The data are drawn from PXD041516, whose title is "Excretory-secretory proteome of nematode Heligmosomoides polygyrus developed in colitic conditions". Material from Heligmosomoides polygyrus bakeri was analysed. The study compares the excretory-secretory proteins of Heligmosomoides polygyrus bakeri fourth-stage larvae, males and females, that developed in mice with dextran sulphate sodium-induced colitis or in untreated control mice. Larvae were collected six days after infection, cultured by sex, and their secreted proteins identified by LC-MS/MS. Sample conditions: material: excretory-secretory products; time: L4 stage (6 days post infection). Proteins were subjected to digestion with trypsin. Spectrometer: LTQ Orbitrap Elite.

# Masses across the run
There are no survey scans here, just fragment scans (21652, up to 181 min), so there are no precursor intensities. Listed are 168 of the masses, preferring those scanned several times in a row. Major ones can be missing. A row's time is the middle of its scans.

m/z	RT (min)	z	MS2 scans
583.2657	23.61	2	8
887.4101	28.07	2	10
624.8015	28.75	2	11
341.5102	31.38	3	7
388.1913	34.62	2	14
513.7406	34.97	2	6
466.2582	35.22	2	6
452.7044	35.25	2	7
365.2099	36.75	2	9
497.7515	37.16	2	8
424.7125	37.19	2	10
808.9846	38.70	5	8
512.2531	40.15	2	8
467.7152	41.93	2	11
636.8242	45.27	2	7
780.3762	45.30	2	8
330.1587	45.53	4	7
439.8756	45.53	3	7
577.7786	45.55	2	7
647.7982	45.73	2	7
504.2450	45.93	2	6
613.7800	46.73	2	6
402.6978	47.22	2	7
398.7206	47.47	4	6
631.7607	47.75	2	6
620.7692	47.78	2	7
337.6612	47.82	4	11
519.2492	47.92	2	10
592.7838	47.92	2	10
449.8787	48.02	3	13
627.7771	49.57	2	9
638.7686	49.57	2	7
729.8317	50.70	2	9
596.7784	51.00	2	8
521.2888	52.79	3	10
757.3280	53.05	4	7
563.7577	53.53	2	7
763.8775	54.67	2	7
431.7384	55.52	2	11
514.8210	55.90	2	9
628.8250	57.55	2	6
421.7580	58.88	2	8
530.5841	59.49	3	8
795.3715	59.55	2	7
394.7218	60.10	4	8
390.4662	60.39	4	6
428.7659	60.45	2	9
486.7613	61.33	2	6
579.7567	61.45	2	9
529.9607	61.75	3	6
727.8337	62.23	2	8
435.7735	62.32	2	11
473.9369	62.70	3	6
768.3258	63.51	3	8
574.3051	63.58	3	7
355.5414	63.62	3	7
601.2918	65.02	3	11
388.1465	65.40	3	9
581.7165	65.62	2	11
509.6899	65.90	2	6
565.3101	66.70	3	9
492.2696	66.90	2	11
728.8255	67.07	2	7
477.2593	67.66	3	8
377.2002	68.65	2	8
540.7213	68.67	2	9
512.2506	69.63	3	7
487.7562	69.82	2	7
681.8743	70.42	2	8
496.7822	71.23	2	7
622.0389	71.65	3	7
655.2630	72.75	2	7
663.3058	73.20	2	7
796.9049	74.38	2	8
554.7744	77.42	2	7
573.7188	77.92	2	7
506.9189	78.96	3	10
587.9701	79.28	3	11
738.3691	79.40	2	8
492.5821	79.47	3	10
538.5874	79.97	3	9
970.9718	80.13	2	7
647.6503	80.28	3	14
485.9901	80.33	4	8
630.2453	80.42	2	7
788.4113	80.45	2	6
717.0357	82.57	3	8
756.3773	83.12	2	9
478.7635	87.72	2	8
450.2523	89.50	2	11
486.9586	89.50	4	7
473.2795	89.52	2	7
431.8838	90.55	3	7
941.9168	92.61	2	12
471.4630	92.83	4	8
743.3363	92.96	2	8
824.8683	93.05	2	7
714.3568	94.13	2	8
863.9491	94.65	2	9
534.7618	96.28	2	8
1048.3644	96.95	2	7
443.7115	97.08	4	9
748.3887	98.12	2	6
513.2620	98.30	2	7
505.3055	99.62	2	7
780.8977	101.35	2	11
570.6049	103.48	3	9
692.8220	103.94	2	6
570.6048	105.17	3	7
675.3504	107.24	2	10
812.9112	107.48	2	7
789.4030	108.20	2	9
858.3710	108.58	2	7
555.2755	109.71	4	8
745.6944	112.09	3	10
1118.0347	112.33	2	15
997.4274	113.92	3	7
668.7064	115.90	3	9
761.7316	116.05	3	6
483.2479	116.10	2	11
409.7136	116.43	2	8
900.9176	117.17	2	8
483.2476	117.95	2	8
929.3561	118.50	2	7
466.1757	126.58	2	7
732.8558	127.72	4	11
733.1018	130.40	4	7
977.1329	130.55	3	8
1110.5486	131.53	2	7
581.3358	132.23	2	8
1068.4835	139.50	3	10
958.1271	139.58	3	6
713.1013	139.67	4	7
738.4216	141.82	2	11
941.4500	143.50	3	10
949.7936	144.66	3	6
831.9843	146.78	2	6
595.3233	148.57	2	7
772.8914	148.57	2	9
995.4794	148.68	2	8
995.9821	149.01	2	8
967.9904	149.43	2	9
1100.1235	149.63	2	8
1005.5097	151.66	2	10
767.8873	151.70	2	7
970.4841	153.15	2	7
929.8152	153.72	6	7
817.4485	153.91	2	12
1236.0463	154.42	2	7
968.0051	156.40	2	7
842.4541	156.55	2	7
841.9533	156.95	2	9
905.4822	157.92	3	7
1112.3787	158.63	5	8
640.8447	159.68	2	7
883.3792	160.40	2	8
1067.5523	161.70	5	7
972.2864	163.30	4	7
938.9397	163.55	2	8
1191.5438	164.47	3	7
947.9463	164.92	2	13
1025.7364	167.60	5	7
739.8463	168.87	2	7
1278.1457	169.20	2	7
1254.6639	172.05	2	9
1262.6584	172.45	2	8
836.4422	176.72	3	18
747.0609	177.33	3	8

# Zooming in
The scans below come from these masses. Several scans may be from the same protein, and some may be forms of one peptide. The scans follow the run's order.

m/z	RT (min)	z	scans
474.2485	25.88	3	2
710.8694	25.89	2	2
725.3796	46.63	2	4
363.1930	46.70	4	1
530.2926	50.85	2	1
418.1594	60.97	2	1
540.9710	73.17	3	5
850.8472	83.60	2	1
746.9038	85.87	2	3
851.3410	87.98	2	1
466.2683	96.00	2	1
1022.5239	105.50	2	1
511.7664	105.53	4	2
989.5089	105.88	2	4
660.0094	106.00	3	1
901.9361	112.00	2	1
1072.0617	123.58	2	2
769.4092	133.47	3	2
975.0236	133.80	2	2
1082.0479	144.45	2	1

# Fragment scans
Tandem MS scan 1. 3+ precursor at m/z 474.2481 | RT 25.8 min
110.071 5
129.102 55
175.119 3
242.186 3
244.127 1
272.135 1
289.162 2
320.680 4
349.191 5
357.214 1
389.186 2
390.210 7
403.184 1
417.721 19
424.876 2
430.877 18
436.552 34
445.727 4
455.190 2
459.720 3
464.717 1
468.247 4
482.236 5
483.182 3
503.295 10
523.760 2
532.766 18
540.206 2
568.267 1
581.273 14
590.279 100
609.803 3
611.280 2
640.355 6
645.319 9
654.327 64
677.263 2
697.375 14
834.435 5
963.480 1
Marked peaks: y1 +R at 175.119, y2 +N at 289.162, y3 +T at 390.210, y4 +L at 503.295, y5 +H at 640.355, y5 2+ at 320.680, y6 +G at 697.375, y6 2+ at 349.191, y7 +H at 834.435, y7 2+ at 417.721, y8 +E at 963.480, y9 2+ +T at 532.766, y10 2+ +D at 590.279, y11 2+ +K at 654.327, y11 3+ at 436.552, b2 +IK at 242.186, b3 +D at 357.214, y2-NH3 at 272.135, y9-H2O 2+ at 523.760, y10-H2O 2+ at 581.273, y11-H2O 2+ at 645.319, prec-H2O 3+ at 468.247, internal-KD at 244.127, internal-DTEH at 483.182, imm H at 110.071
Proposed sequence: IKDTEHGHLTNR
ID confidence: confident
From: Phosphatidylethanolamine-binding protein (A0A183F387)

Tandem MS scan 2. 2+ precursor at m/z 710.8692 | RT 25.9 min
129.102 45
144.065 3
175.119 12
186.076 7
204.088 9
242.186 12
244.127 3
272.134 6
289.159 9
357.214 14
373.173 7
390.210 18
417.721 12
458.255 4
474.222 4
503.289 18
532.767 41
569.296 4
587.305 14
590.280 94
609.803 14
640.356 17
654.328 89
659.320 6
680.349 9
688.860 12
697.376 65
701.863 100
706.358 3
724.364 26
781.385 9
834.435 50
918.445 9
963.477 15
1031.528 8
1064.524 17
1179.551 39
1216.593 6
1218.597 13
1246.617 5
The same neutral mass as scan 1, in a different charge state and at about the same time. The peaks in common include scan 1's y5, y6, y7, y7 2+, y8, y9 2+, y10 2+ and y11 2+.
Marked peaks: y1 +R at 175.119, y2 +N at 289.159, y3 +T at 390.210, y4 +L at 503.289, y5 +H at 640.356, y6 +G at 697.376, y7 +H at 834.435, y7 2+ at 417.721, y8 +E at 963.477, y9 +T at 1064.524, y9 2+ at 532.767, y10 +D at 1179.551, y10 2+ at 590.280, y11 2+ +K at 654.328, b2 +IK at 242.186, b3 +D at 357.214, b5 +TE at 587.305, b6 +H at 724.364, b7 +G at 781.385, b8 +H at 918.445, b9 +L at 1031.528, b11 +TN at 1246.617, y2-NH3 at 272.134, y6-NH3 at 680.349, b5-H2O at 569.296, b6-H2O at 706.358, prec-H2O 2+ at 701.863, internal-KDTE at 474.222
Proposed sequence: IKDTEHGHLTNR
ID confidence: confident
From: Phosphatidylethanolamine-binding protein (A0A183F387)

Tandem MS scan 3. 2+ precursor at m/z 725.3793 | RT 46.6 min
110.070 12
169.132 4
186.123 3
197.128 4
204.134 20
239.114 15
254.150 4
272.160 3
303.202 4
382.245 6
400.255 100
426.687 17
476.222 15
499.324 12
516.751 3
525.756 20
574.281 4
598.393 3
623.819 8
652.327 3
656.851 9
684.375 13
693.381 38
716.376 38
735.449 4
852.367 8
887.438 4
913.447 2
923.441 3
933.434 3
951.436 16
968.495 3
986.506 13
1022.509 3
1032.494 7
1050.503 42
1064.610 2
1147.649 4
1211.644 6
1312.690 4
Marked peaks: y2 +GK at 204.134, y3 +V at 303.202, y4 +P at 400.255, y5 +V at 499.324, y6 +V at 598.393, y7 +H at 735.449, y10 +ESL at 1064.610, y11 +M(ox) at 1211.644, y12 +T at 1312.690, y12 2+ at 656.851, b2 +HT at 239.114, b7 at 852.367, b7 2+ at 426.687, b8 +V at 951.436, b8 2+ at 476.222, b9 +V at 1050.503, b9 2+ at 525.756, b10 2+ +P at 574.281, b11 2+ +V at 623.819, b12 2+ +G at 652.327, y2-H2O at 186.123, y4-H2O at 382.245, y11-CH4SO at 1147.649, b8-CH4SO at 887.438, b8-H2O at 933.434, b9-CH4SO at 986.506, b9-H2O at 1032.494, b9-H2O 2+ at 516.751, a8 at 923.441, a9 at 1022.509, prec-CH4SO 2+ at 693.381, prec-H2O 2+ at 716.376, internal-VP-CO at 169.132, internal-VP at 197.128, internal-PVG at 254.150, imm H at 110.070
Proposed sequence: HTM(ox)ESLHVVPVGK
ID confidence: likely

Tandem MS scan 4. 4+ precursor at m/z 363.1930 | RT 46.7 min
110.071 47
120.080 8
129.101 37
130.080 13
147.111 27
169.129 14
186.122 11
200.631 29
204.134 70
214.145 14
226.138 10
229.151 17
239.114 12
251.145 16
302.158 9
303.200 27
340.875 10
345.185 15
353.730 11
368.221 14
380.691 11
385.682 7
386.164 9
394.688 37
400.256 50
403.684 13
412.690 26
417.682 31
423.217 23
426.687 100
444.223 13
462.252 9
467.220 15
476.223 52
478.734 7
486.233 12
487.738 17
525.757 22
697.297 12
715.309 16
Marked peaks: y1 +K at 147.111, y2 +G at 204.134, y3 +V at 303.200, y4 +P at 400.256, y4 2+ at 200.631, b2 +HT at 239.114, b6 at 715.309, b7 2+ +H at 426.687, b8 2+ +V at 476.223, b9 2+ +V at 525.757, y1-H2O at 129.101, y2-H2O at 186.122, b6-H2O at 697.297, b7-H2O 2+ at 417.682, b8-H2O 2+ at 467.220, imm H at 110.071
Proposed sequence: HTM(ox)ESLHVVPVGK
ID confidence: likely

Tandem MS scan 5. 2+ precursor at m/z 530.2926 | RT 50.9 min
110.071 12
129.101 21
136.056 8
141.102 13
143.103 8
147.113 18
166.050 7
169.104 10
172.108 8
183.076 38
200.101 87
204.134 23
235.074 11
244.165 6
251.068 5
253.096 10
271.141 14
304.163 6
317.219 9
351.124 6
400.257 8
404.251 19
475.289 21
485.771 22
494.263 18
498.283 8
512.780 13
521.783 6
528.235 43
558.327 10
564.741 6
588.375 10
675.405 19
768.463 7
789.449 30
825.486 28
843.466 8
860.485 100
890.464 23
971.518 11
Marked peaks: y1 +K at 147.113, y2 +G at 204.134, y3 +L at 317.219, y4 +S at 404.251, y5 +A at 475.289, y6 +L at 588.375, y7 +S at 675.405, y8 +N at 789.449, y9 +A at 860.485, b2 +AQ at 200.101, b3 +A at 271.141, y1-H2O at 129.101, y9-NH3 at 843.466, y10-NH3 at 971.518, y10-H2O 2+ at 485.771, b2-NH3 at 183.076, a2 at 172.108, prec-NH3 2+ at 521.783
Proposed sequence: AQANSLASLGK
ID confidence: confident
From: Fructose-bisphosphate aldolase (HPBE_LOCUS12912, A0A3P7Z267)

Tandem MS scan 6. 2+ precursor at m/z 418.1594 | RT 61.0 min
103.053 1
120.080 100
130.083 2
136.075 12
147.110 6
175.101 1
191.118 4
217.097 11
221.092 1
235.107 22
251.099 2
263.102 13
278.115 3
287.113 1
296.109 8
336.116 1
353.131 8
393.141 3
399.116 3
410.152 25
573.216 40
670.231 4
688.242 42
Marked peaks: y2 +C(mmts)K at 296.109, y3 +G at 353.131, y4 +G at 410.152, y5 +Y at 573.216, y5 2+ at 287.113, y6 +D at 688.242, b2 +FD at 263.102, y6-H2O at 670.231, a2 at 235.107, internal-YG at 221.092, internal-YGG at 278.115, internal-DYG at 336.116, internal-DYGG at 393.141, imm F at 120.080, imm Y at 136.075
Proposed sequence: FDYGGC(mmts)K
ID confidence: confident
From: BPTI/Kunitz inhibitor domain-containing protein (HPBE_LOCUS22501, A0A3P8DGB2)

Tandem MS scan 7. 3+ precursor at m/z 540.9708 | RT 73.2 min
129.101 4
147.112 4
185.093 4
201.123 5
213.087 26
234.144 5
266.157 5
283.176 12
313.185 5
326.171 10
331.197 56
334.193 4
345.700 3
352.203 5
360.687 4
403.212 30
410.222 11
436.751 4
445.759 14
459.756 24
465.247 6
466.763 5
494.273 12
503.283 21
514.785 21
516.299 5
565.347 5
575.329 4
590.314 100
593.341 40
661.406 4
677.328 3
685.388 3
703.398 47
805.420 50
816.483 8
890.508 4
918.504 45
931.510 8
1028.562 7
Marked peaks: y1 +K at 147.112, y2 +S at 234.144, y3 +P at 331.197, y5 +TA at 503.283, y6 +S at 590.314, y7 +L at 703.398, y7 2+ at 352.203, y8 +I at 816.483, y9 +D at 931.510, y10 +P at 1028.562, y10 2+ at 514.785, b4 at 494.273, b5 +V at 593.341, b6 2+ +P at 345.700, b7 +D at 805.420, b7 2+ at 403.212, b8 +I at 918.504, b8 2+ at 459.756, b9 2+ +L at 516.299, y1-H2O at 129.101, y3-H2O at 313.185, y7-H2O at 685.388, b5-H2O at 575.329, a5 at 565.347, a8 at 890.508, internal-PS at 185.093, internal-LS at 201.123, internal-PD at 213.087, internal-PDI at 326.171, internal-HEVV at 465.247
Proposed sequence: KHEVVPDILSTAPSK
ID confidence: confident
From: Phosphatidylethanolamine-binding protein (A0A183F387)

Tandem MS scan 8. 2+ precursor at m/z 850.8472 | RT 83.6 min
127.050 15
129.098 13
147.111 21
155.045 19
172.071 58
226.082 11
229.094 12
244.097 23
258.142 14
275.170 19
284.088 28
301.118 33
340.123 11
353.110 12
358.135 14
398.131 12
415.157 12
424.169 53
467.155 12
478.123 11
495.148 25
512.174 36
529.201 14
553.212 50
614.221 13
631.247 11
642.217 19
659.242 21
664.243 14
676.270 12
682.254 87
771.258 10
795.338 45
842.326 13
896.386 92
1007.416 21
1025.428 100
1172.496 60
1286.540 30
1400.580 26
Marked peaks: y1 +K at 147.111, y2 +Q at 275.170, y3 +C(mmts) at 424.169, y4 +E at 553.212, y5 +E at 682.254, y6 +I at 795.338, y7 +T at 896.386, y8 +E at 1025.428, y9 +F at 1172.496, y10 +N at 1286.540, y11 +N at 1400.580, b2 +GN at 172.071, b3 +E at 301.118, b4 +N at 415.157, b5 +N at 529.201, b6 +F at 676.270, y2-NH3 at 258.142, y5-H2O at 664.243, y8-H2O at 1007.416, b2-NH3 at 155.045, b3-NH3 at 284.088, b4-NH3 at 398.131, b5-NH3 at 512.174, b6-NH3 at 659.242, internal-NN at 229.094, internal-NEN-H2O at 340.123, internal-NEN at 358.135
Proposed sequence: GNENNFETIEEC(mmts)QK
ID confidence: confident
From: BPTI/Kunitz inhibitor domain-containing protein (HPBE_LOCUS22501, A0A3P8DGB2)

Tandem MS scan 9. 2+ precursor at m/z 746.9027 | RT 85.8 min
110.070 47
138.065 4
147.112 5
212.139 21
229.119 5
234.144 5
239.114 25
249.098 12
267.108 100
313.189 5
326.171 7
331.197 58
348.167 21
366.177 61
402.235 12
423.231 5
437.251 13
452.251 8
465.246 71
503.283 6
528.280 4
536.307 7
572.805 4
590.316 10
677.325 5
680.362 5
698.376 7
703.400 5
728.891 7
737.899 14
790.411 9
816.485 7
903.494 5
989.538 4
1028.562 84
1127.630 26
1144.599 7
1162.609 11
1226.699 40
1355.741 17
Relative to scan 7, the neutral mass is about 128.10 Da lighter. Shared peaks include that scan's y1, y2, y3, y5, y6, y7, y8 and y10. Shifted by that mass, divided by the ion's charge: that scan's b4 to 366.177 (b3 here), b5 to 465.246 (b4 here), b7 to 677.325 (b6 here), b8 to 790.411 (b7 here), b9 2+ to 452.251 (b8 2+ here).
Marked peaks: y1 +K at 147.112, y2 +S at 234.144, y3 +P at 331.197, y4 +A at 402.235, y5 +T at 503.283, y6 +S at 590.316, y7 +L at 703.400, y8 +I at 816.485, y10 +PD at 1028.562, y11 +V at 1127.630, y12 +V at 1226.699, y13 +E at 1355.741, b2 +HE at 267.108, b3 +V at 366.177, b4 +V at 465.246, b6 +PD at 677.325, b7 +I at 790.411, b8 +L at 903.494, b8 2+ at 452.251, b11 +STA at 1162.609, y3-H2O at 313.189, b2-H2O at 249.098, b3-H2O at 348.167, b11-H2O at 1144.599, b11-H2O 2+ at 572.805, a2 at 239.114, a4 at 437.251, prec-H2O 2+ at 737.899, internal-EV at 229.119, internal-PDI at 326.171, imm H at 110.070
Proposed sequence: HEVVPDILSTAPSK
ID confidence: confident
From: Phosphatidylethanolamine-binding protein (A0A183F387)

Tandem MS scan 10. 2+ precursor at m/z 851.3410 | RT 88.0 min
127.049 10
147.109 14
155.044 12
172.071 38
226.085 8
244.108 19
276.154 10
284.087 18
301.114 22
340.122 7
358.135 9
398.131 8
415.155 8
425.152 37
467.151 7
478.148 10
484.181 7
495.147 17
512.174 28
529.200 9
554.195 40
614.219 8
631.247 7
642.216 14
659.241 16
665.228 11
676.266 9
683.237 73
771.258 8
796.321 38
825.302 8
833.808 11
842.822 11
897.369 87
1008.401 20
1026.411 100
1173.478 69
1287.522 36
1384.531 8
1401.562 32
Against scan 8, this peptide measures about 0.99 Da heavier. The peaks in common include scan 8's b2, b3, b4, b5 and b6. Shifted by that mass: that scan's y2 to 276.154, y3 to 425.152, y4 to 554.195, y5 to 683.237, y6 to 796.321.
Marked peaks: y2 +Q(deam)K at 276.154, y3 +C(mmts) at 425.152, y4 +E at 554.195, y5 +E at 683.237, y6 +I at 796.321, y7 +T at 897.369, y8 +E at 1026.411, y9 +F at 1173.478, y10 +N at 1287.522, y11 +N at 1401.562, b2 +GN at 172.071, b3 +E at 301.114, b4 +N at 415.155, b5 +N at 529.200, b6 +F at 676.266, y5-H2O at 665.228, y8-H2O at 1008.401, y11-NH3 at 1384.531, b2-NH3 at 155.044, b3-NH3 at 284.087, b4-NH3 at 398.131, b5-NH3 at 512.174, b6-NH3 at 659.241, prec-NH3 2+ at 842.822, internal-NEN-H2O at 340.122, internal-NEN at 358.135
Proposed sequence: GNENNFETIEEC(mmts)Q(deam)K
ID confidence: confident
From: BPTI/Kunitz inhibitor domain-containing protein (HPBE_LOCUS22501, A0A3P8DGB2)

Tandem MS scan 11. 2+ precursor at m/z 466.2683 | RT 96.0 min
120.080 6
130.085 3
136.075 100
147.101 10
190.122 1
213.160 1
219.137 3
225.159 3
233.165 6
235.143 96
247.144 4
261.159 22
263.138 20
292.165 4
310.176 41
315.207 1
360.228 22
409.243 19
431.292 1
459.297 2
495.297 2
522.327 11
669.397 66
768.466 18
Marked peaks: y2 +YK at 310.176, y3 +V at 409.243, y4 +L at 522.327, y5 +F at 669.397, y6 +V at 768.466, b2 +YV at 263.138, y1-NH3 at 130.085, y2-H2O at 292.165, a2 at 235.143, internal-LV at 213.160, internal-FL-CO at 233.165, internal-VF at 247.144, internal-FL at 261.159, internal-VFL at 360.228, internal-VFLV at 459.297, imm F at 120.080, imm Y at 136.075
Proposed sequence: YVFLVYK
ID confidence: confident
From: Phosphatidylethanolamine-binding protein (A0A183F387)

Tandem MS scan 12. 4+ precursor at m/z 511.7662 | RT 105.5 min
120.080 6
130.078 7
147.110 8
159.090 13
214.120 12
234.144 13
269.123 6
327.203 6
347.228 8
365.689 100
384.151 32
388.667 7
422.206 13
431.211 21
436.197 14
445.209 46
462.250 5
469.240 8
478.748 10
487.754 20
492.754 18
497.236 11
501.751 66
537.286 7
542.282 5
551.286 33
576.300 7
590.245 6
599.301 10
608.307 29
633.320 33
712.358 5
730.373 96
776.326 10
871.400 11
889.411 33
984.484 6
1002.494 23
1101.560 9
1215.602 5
Marked peaks: y2 +SK at 234.144, y3 +I at 347.228, y5 +ND at 576.300, y6 +G at 633.320, y7 +P at 730.373, y7 2+ at 365.689, b4 at 590.245, b5 +W at 776.326, b5 2+ at 388.667, b6 +L at 889.411, b6 2+ at 445.209, b7 +I at 1002.494, b7 2+ at 501.751, b8 +V at 1101.560, b8 2+ at 551.286, b9 +N at 1215.602, b9 2+ at 608.307, y7-H2O at 712.358, b6-H2O at 871.400, b7-H2O at 984.484, b8-H2O 2+ at 542.282, b9-H2O 2+ at 599.301, internal-VN at 214.120, internal-PGN at 269.123, internal-IVN at 327.203, internal-PGND at 384.151, internal-PGNDI at 497.236, imm W at 159.090
Proposed sequence: EWHHWLIVNVPGNDISK
ID confidence: confident
From: Phosphatidylethanolamine-binding protein (A0A183F387)

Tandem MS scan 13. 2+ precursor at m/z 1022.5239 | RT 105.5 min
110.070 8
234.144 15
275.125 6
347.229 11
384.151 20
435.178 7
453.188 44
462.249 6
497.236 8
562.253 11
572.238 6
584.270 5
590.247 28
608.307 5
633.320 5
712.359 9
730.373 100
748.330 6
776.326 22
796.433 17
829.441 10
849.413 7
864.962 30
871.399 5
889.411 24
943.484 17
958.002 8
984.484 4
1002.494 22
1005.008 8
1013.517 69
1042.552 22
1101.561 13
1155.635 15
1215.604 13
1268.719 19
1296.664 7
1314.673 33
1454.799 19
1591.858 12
The same neutral mass as scan 12, at another charge and at about the same time. Recurring here: scan 12's b7, b8, b9, b9 2+, y2, y3, y6 and y7.
Marked peaks: y2 +SK at 234.144, y3 +I at 347.229, y6 +GND at 633.320, y7 +P at 730.373, y8 +V at 829.441, y9 +N at 943.484, y10 +V at 1042.552, y11 +I at 1155.635, y12 +L at 1268.719, y13 +W at 1454.799, y14 +H at 1591.858, y14 2+ at 796.433, y15 2+ +H at 864.962, y16 2+ +W at 958.002, b3 +EWH at 453.188, b4 +H at 590.247, b5 +W at 776.326, b6 +L at 889.411, b7 +I at 1002.494, b8 +V at 1101.561, b9 +N at 1215.604, b9 2+ at 608.307, b10 +V at 1314.673, b14 2+ at 849.413, y7-H2O at 712.359, b3-H2O at 435.178, b4-H2O at 572.238, b6-H2O at 871.399, b7-H2O at 984.484, b10-H2O at 1296.664, a4 at 562.253, a5 at 748.330, prec-H2O 2+ at 1013.517, internal-HH at 275.125, internal-PGND at 384.151, internal-PGNDI at 497.236, internal-PGNDIS at 584.270, imm H at 110.070
Proposed sequence: EWHHWLIVNVPGNDISK
ID confidence: confident
From: Phosphatidylethanolamine-binding protein (A0A183F387)

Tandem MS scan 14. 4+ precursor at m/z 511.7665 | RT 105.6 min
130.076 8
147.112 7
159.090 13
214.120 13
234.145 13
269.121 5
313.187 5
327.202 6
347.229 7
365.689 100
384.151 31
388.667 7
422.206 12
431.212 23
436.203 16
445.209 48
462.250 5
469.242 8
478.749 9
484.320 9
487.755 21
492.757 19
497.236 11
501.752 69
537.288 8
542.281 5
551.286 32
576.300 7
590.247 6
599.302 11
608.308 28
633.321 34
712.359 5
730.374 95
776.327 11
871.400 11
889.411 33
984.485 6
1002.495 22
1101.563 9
Same precursor as scan 12 and at about the same time. Recurring here: that scan's b8 2+, b9 2+, y2, y3, y5, y6, y7 and y7 2+.
Marked peaks: y1 +K at 147.112, y2 +S at 234.145, y3 +I at 347.229, y5 +ND at 576.300, y6 +G at 633.321, y7 +P at 730.374, y7 2+ at 365.689, b4 at 590.247, b5 +W at 776.327, b5 2+ at 388.667, b6 +L at 889.411, b6 2+ at 445.209, b7 +I at 1002.495, b7 2+ at 501.752, b8 +V at 1101.563, b8 2+ at 551.286, b9 2+ +N at 608.308, y7-H2O at 712.359, b6-H2O at 871.400, b6-H2O 2+ at 436.203, b7-H2O at 984.485, b8-H2O 2+ at 542.281, b9-H2O 2+ at 599.302, internal-VN at 214.120, internal-VNV at 313.187, internal-IVN at 327.202, internal-PGND at 384.151, internal-PGNDI at 497.236, imm W at 159.090
Proposed sequence: EWHHWLIVNVPGNDISK
ID confidence: confident
From: Phosphatidylethanolamine-binding protein (A0A183F387)

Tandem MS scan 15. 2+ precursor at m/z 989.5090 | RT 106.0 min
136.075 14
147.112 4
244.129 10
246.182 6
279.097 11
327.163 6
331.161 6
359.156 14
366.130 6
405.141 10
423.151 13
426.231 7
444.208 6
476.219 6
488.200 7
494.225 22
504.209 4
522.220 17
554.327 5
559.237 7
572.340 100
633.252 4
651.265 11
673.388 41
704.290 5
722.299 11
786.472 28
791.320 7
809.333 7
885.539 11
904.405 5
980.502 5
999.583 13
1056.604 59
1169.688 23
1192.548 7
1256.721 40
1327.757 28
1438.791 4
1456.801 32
Marked peaks: y1 +K at 147.112, y2 +V at 246.182, y5 +PTQ at 572.340, y6 +T at 673.388, y7 +L at 786.472, y8 +V at 885.539, y9 +N at 999.583, y10 +G at 1056.604, y11 +L at 1169.688, y12 +S at 1256.721, y13 +A at 1327.757, y14 +E at 1456.801, b2 +YD at 279.097, b3 +S at 366.130, b4 +G at 423.151, b5 +V at 522.220, b6 +E at 651.265, b7 +A at 722.299, b8 +S at 809.333, b12 at 1192.548, y5-H2O at 554.327, y14-H2O at 1438.791, b4-H2O at 405.141, b5-H2O at 504.209, b6-H2O at 633.252, b7-H2O at 704.290, b8-H2O at 791.320, b9-H2O at 904.405, a5 at 494.225, prec-H2O 2+ at 980.502, internal-SGV at 244.129, internal-DSGV at 359.156, internal-PTQV at 426.231, imm Y at 136.075
Proposed sequence: YDSGVEASLGNVLTPTQVK
ID confidence: confident
From: Phosphatidylethanolamine-binding protein (A0A183F387)

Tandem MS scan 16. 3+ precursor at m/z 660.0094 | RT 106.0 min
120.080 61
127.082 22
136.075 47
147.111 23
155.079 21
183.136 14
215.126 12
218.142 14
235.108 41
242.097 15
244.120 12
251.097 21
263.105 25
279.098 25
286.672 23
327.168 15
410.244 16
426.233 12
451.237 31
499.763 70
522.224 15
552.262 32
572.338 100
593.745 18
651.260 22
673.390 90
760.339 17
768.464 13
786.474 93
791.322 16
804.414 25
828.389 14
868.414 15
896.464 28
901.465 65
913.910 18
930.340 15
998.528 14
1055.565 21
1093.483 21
Same neutral mass as scan 15, in a different charge state and at about the same time. The peaks in common include scan 15's b2, b5, b6, y1, y5, y6 and y7.
Marked peaks: y1 +K at 147.111, y5 at 572.338, y5 2+ at 286.672, y6 +T at 673.390, y7 +L at 786.474, b2 +YD at 279.098, b5 +SGV at 522.224, b6 +E at 651.260, b11 at 1093.483, y7-H2O at 768.464, b8-H2O at 791.322, internal-PTQ at 327.168, internal-PTQV at 426.233, imm Y at 136.075
Proposed sequence: YDSGVEASLGNVLTPTQVK
ID confidence: probable
From: Phosphatidylethanolamine-binding protein (A0A183F387)

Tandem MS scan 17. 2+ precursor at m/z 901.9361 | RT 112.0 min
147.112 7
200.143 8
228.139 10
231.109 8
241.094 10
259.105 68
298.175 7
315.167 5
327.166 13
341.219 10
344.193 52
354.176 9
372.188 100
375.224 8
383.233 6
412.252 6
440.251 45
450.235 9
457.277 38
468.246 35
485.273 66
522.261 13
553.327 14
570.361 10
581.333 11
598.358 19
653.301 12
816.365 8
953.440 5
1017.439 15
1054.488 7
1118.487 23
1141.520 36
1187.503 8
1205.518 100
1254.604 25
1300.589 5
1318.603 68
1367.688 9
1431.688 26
Marked peaks: y1 +K at 147.112, y3 +DL at 375.224, y4 +M(ox) at 522.261, y5 +M at 653.301, y6 +Y at 816.365, y8 +NS at 1017.439, y9 +T at 1118.487, y10 +S at 1205.518, y11 +I at 1318.603, y12 +L at 1431.688, b3 +GSN at 259.105, b4 +L at 372.188, b5 +L at 485.273, b6 +I at 598.358, y8-CH4SO at 953.440, y9-CH4SO at 1054.488, y10-CH4SO at 1141.520, y10-H2O at 1187.503, y11-CH4SO at 1254.604, y11-H2O at 1300.589, y12-CH4SO at 1367.688, b3-H2O at 241.094, b4-H2O at 354.176, b5-NH3 at 468.246, b6-NH3 at 581.333, a3 at 231.109, a4 at 344.193, a5 at 457.277, a6 at 570.361, internal-SNL at 315.167, internal-NLL at 341.219
Proposed sequence: GSNLLISTNSYMM(ox)DLK
ID confidence: confident
From: Apyrase-2 (apy-2, G4WZX8)

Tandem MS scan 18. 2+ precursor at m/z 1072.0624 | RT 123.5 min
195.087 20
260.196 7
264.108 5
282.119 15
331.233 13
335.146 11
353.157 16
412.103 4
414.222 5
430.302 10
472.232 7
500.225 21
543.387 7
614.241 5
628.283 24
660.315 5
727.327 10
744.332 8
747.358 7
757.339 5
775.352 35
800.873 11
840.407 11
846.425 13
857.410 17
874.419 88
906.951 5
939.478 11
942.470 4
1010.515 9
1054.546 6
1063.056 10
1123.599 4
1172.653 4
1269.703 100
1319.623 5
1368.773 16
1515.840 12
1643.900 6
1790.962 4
Marked peaks: y2 +LK at 260.196, y3 +A at 331.233, y4 +V at 430.302, y5 +I at 543.387, y11 at 1172.653, y12 +P at 1269.703, y13 +V at 1368.773, y14 +F at 1515.840, y15 +Q at 1643.900, y16 +F at 1790.962, b2 +GH at 195.087, b3 +S at 282.119, b4 +A at 353.157, b5 +F at 500.225, b6 +Q at 628.283, b7 +F at 775.352, b8 +V at 874.419, b14 2+ at 744.332, b15 2+ +I at 800.873, b16 2+ +I at 857.410, b17 2+ +V at 906.951, b18 2+ +A at 942.470, b3-H2O at 264.108, b4-H2O at 335.146, b7-H2O at 757.339, a5 at 472.232, a7 at 747.358, a8 at 846.425, prec-H2O 2+ at 1063.056, internal-PGTNDE at 614.241
Proposed sequence: GHSAFQFVPGTNDEIIVALK
ID confidence: confident
From: Apyrase-2 (apy-2, G4WZX8)

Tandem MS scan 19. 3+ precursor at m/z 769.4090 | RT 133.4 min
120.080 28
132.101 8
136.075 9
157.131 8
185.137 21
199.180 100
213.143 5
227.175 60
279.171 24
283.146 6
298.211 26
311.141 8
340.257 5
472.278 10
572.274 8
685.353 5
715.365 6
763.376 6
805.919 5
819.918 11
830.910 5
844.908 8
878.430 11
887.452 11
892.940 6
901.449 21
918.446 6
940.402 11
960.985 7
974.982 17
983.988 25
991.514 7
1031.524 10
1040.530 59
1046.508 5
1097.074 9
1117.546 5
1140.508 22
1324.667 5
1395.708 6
Marked peaks: y1 +I at 132.101, y2 +F at 279.171, y11 at 1324.667, y12 +A at 1395.708, y17 2+ at 983.988, y18 2+ +L at 1040.530, y19 2+ +I at 1097.074, b2 +II at 227.175, b3 +L at 340.257, y17-H2O 2+ at 974.982, y18-H2O 2+ at 1031.524, a2 at 199.180, internal-YF-CO at 283.146, internal-YF at 311.141, imm F at 120.080, imm Y at 136.075
Proposed sequence: IILSDQQLAGNHKFEGLYFI
ID confidence: probable
From: Apyrase-2 (apy-2, G4WZX8)

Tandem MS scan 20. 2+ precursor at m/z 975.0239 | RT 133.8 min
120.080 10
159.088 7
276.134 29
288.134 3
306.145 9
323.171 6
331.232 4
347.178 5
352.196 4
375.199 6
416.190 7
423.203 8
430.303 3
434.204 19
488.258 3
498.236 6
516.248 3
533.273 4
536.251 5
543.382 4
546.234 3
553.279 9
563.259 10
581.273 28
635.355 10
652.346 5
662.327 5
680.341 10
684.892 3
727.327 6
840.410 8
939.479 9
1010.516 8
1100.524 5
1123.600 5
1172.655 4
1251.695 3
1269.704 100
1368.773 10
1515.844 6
Against scan 18, the neutral mass is about 194.08 Da lighter. Recurring here: scan 18's y3, y4, y5, y11, y12, y13 and y14. Moved by the same mass: scan 18's b5 to 306.145 (b3 here), b6 to 434.204 (b4 here), b7 to 581.273 (b5 here), b8 to 680.341 (b6 here).
Marked peaks: y3 +ALK at 331.232, y4 +V at 430.303, y5 +I at 543.382, y11 at 1172.655, y12 +P at 1269.704, y12 2+ at 635.355, y13 +V at 1368.773, y13 2+ at 684.892, y14 +F at 1515.844, b3 +SAF at 306.145, b4 +Q at 434.204, b5 +F at 581.273, b6 +V at 680.341, y12-H2O at 1251.695, b3-H2O at 288.134, b4-H2O at 416.190, b5-H2O at 563.259, b6-H2O at 662.327, a5 at 553.279, a6 at 652.346, internal-FQ at 276.134, internal-FQF at 423.203, imm F at 120.080
Proposed sequence: SAFQFVPGTNDEIIVALK
ID confidence: probable
From: Apyrase-2 (apy-2, G4WZX8)

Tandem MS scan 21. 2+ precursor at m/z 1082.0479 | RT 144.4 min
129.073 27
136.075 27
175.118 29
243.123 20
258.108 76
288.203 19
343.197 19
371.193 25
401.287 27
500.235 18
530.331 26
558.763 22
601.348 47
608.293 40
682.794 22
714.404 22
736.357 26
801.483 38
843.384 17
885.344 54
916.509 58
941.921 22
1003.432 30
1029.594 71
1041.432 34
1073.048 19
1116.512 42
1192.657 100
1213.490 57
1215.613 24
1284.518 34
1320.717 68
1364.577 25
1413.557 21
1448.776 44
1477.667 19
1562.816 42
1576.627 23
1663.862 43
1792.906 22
Marked peaks: y1 +R at 175.118, y2 +I at 288.203, y3 +L at 401.287, y4 +E at 530.331, y7 +SLA at 801.483, y8 +D at 916.509, y9 +L at 1029.594, y10 +Y at 1192.657, y11 +Q at 1320.717, y12 +Q at 1448.776, y13 +N at 1562.816, y14 +T at 1663.862, y15 +E at 1792.906, b3 +GAE at 258.108, b4 +I at 371.193, b5 +E at 500.235, b8 +TNQ at 843.384, a4 at 343.197, prec-H2O 2+ at 1073.048, imm Y at 136.075
Proposed sequence: GAEIETNQQYLDSLAELIR
ID confidence: confident
From: PAP_fibrillin domain-containing protein (A0A183GHN6)

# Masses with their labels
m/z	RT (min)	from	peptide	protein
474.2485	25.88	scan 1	IKDTEHGHLTNR	Phosphatidylethanolamine-binding protein (A0A183F387)
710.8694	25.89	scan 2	IKDTEHGHLTNR	Phosphatidylethanolamine-binding protein (A0A183F387)
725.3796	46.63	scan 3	HTM(ox)ESLHVVPVGK (uncertain)	-
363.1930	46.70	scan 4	HTM(ox)ESLHVVPVGK (uncertain)	-
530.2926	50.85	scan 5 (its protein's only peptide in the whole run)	AQANSLASLGK	Fructose-bisphosphate aldolase (A0A3P7Z267) (rests on one peptide)
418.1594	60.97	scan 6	FDYGGC(mmts)K	BPTI/Kunitz inhibitor domain-containing protein (A0A3P8DGB2)
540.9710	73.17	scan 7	KHEVVPDILSTAPSK	Phosphatidylethanolamine-binding protein (A0A183F387)
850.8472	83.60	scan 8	GNENNFETIEEC(mmts)QK	BPTI/Kunitz inhibitor domain-containing protein (A0A3P8DGB2)
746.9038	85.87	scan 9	HEVVPDILSTAPSK	Phosphatidylethanolamine-binding protein (A0A183F387)
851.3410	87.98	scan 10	GNENNFETIEEC(mmts)Q(deam)K	BPTI/Kunitz inhibitor domain-containing protein (A0A3P8DGB2)
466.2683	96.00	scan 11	YVFLVYK	Phosphatidylethanolamine-binding protein (A0A183F387)
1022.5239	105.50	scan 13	EWHHWLIVNVPGNDISK	Phosphatidylethanolamine-binding protein (A0A183F387)
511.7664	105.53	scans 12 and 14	EWHHWLIVNVPGNDISK	Phosphatidylethanolamine-binding protein (A0A183F387)
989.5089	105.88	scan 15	YDSGVEASLGNVLTPTQVK	Phosphatidylethanolamine-binding protein (A0A183F387)
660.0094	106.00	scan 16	YDSGVEASLGNVLTPTQVK	Phosphatidylethanolamine-binding protein (A0A183F387)
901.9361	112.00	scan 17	GSNLLISTNSYMM(ox)DLK	apy-2
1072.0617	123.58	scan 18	GHSAFQFVPGTNDEIIVALK	apy-2
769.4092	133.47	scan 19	IILSDQQLAGNHKFEGLYFI	apy-2
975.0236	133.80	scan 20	SAFQFVPGTNDEIIVALK	apy-2
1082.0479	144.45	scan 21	GAEIETNQQYLDSLAELIR	PAP_fibrillin domain-containing protein (A0A183GHN6)

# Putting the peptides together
- Scans 1, 2, 7, 9, 11, 12, 13, 14, 15 and 16: 6 peptides of Phosphatidylethanolamine-binding protein (A0A183F387). These scans cover residues 15-29, 35-53, 97-113, 134-140 and 145-156 of its 201 residues.
- Scans 6, 8 and 10: 2 peptides of BPTI/Kunitz inhibitor domain-containing protein (HPBE_LOCUS22501, A0A3P8DGB2). These scans cover residues 53-73 of its 76 residues.
- Scans 17, 18, 19 and 20: 4 peptides of Apyrase-2 (apy-2, G4WZX8). These scans cover residues 266-281, 294-313 and 334-353 of its 353 residues.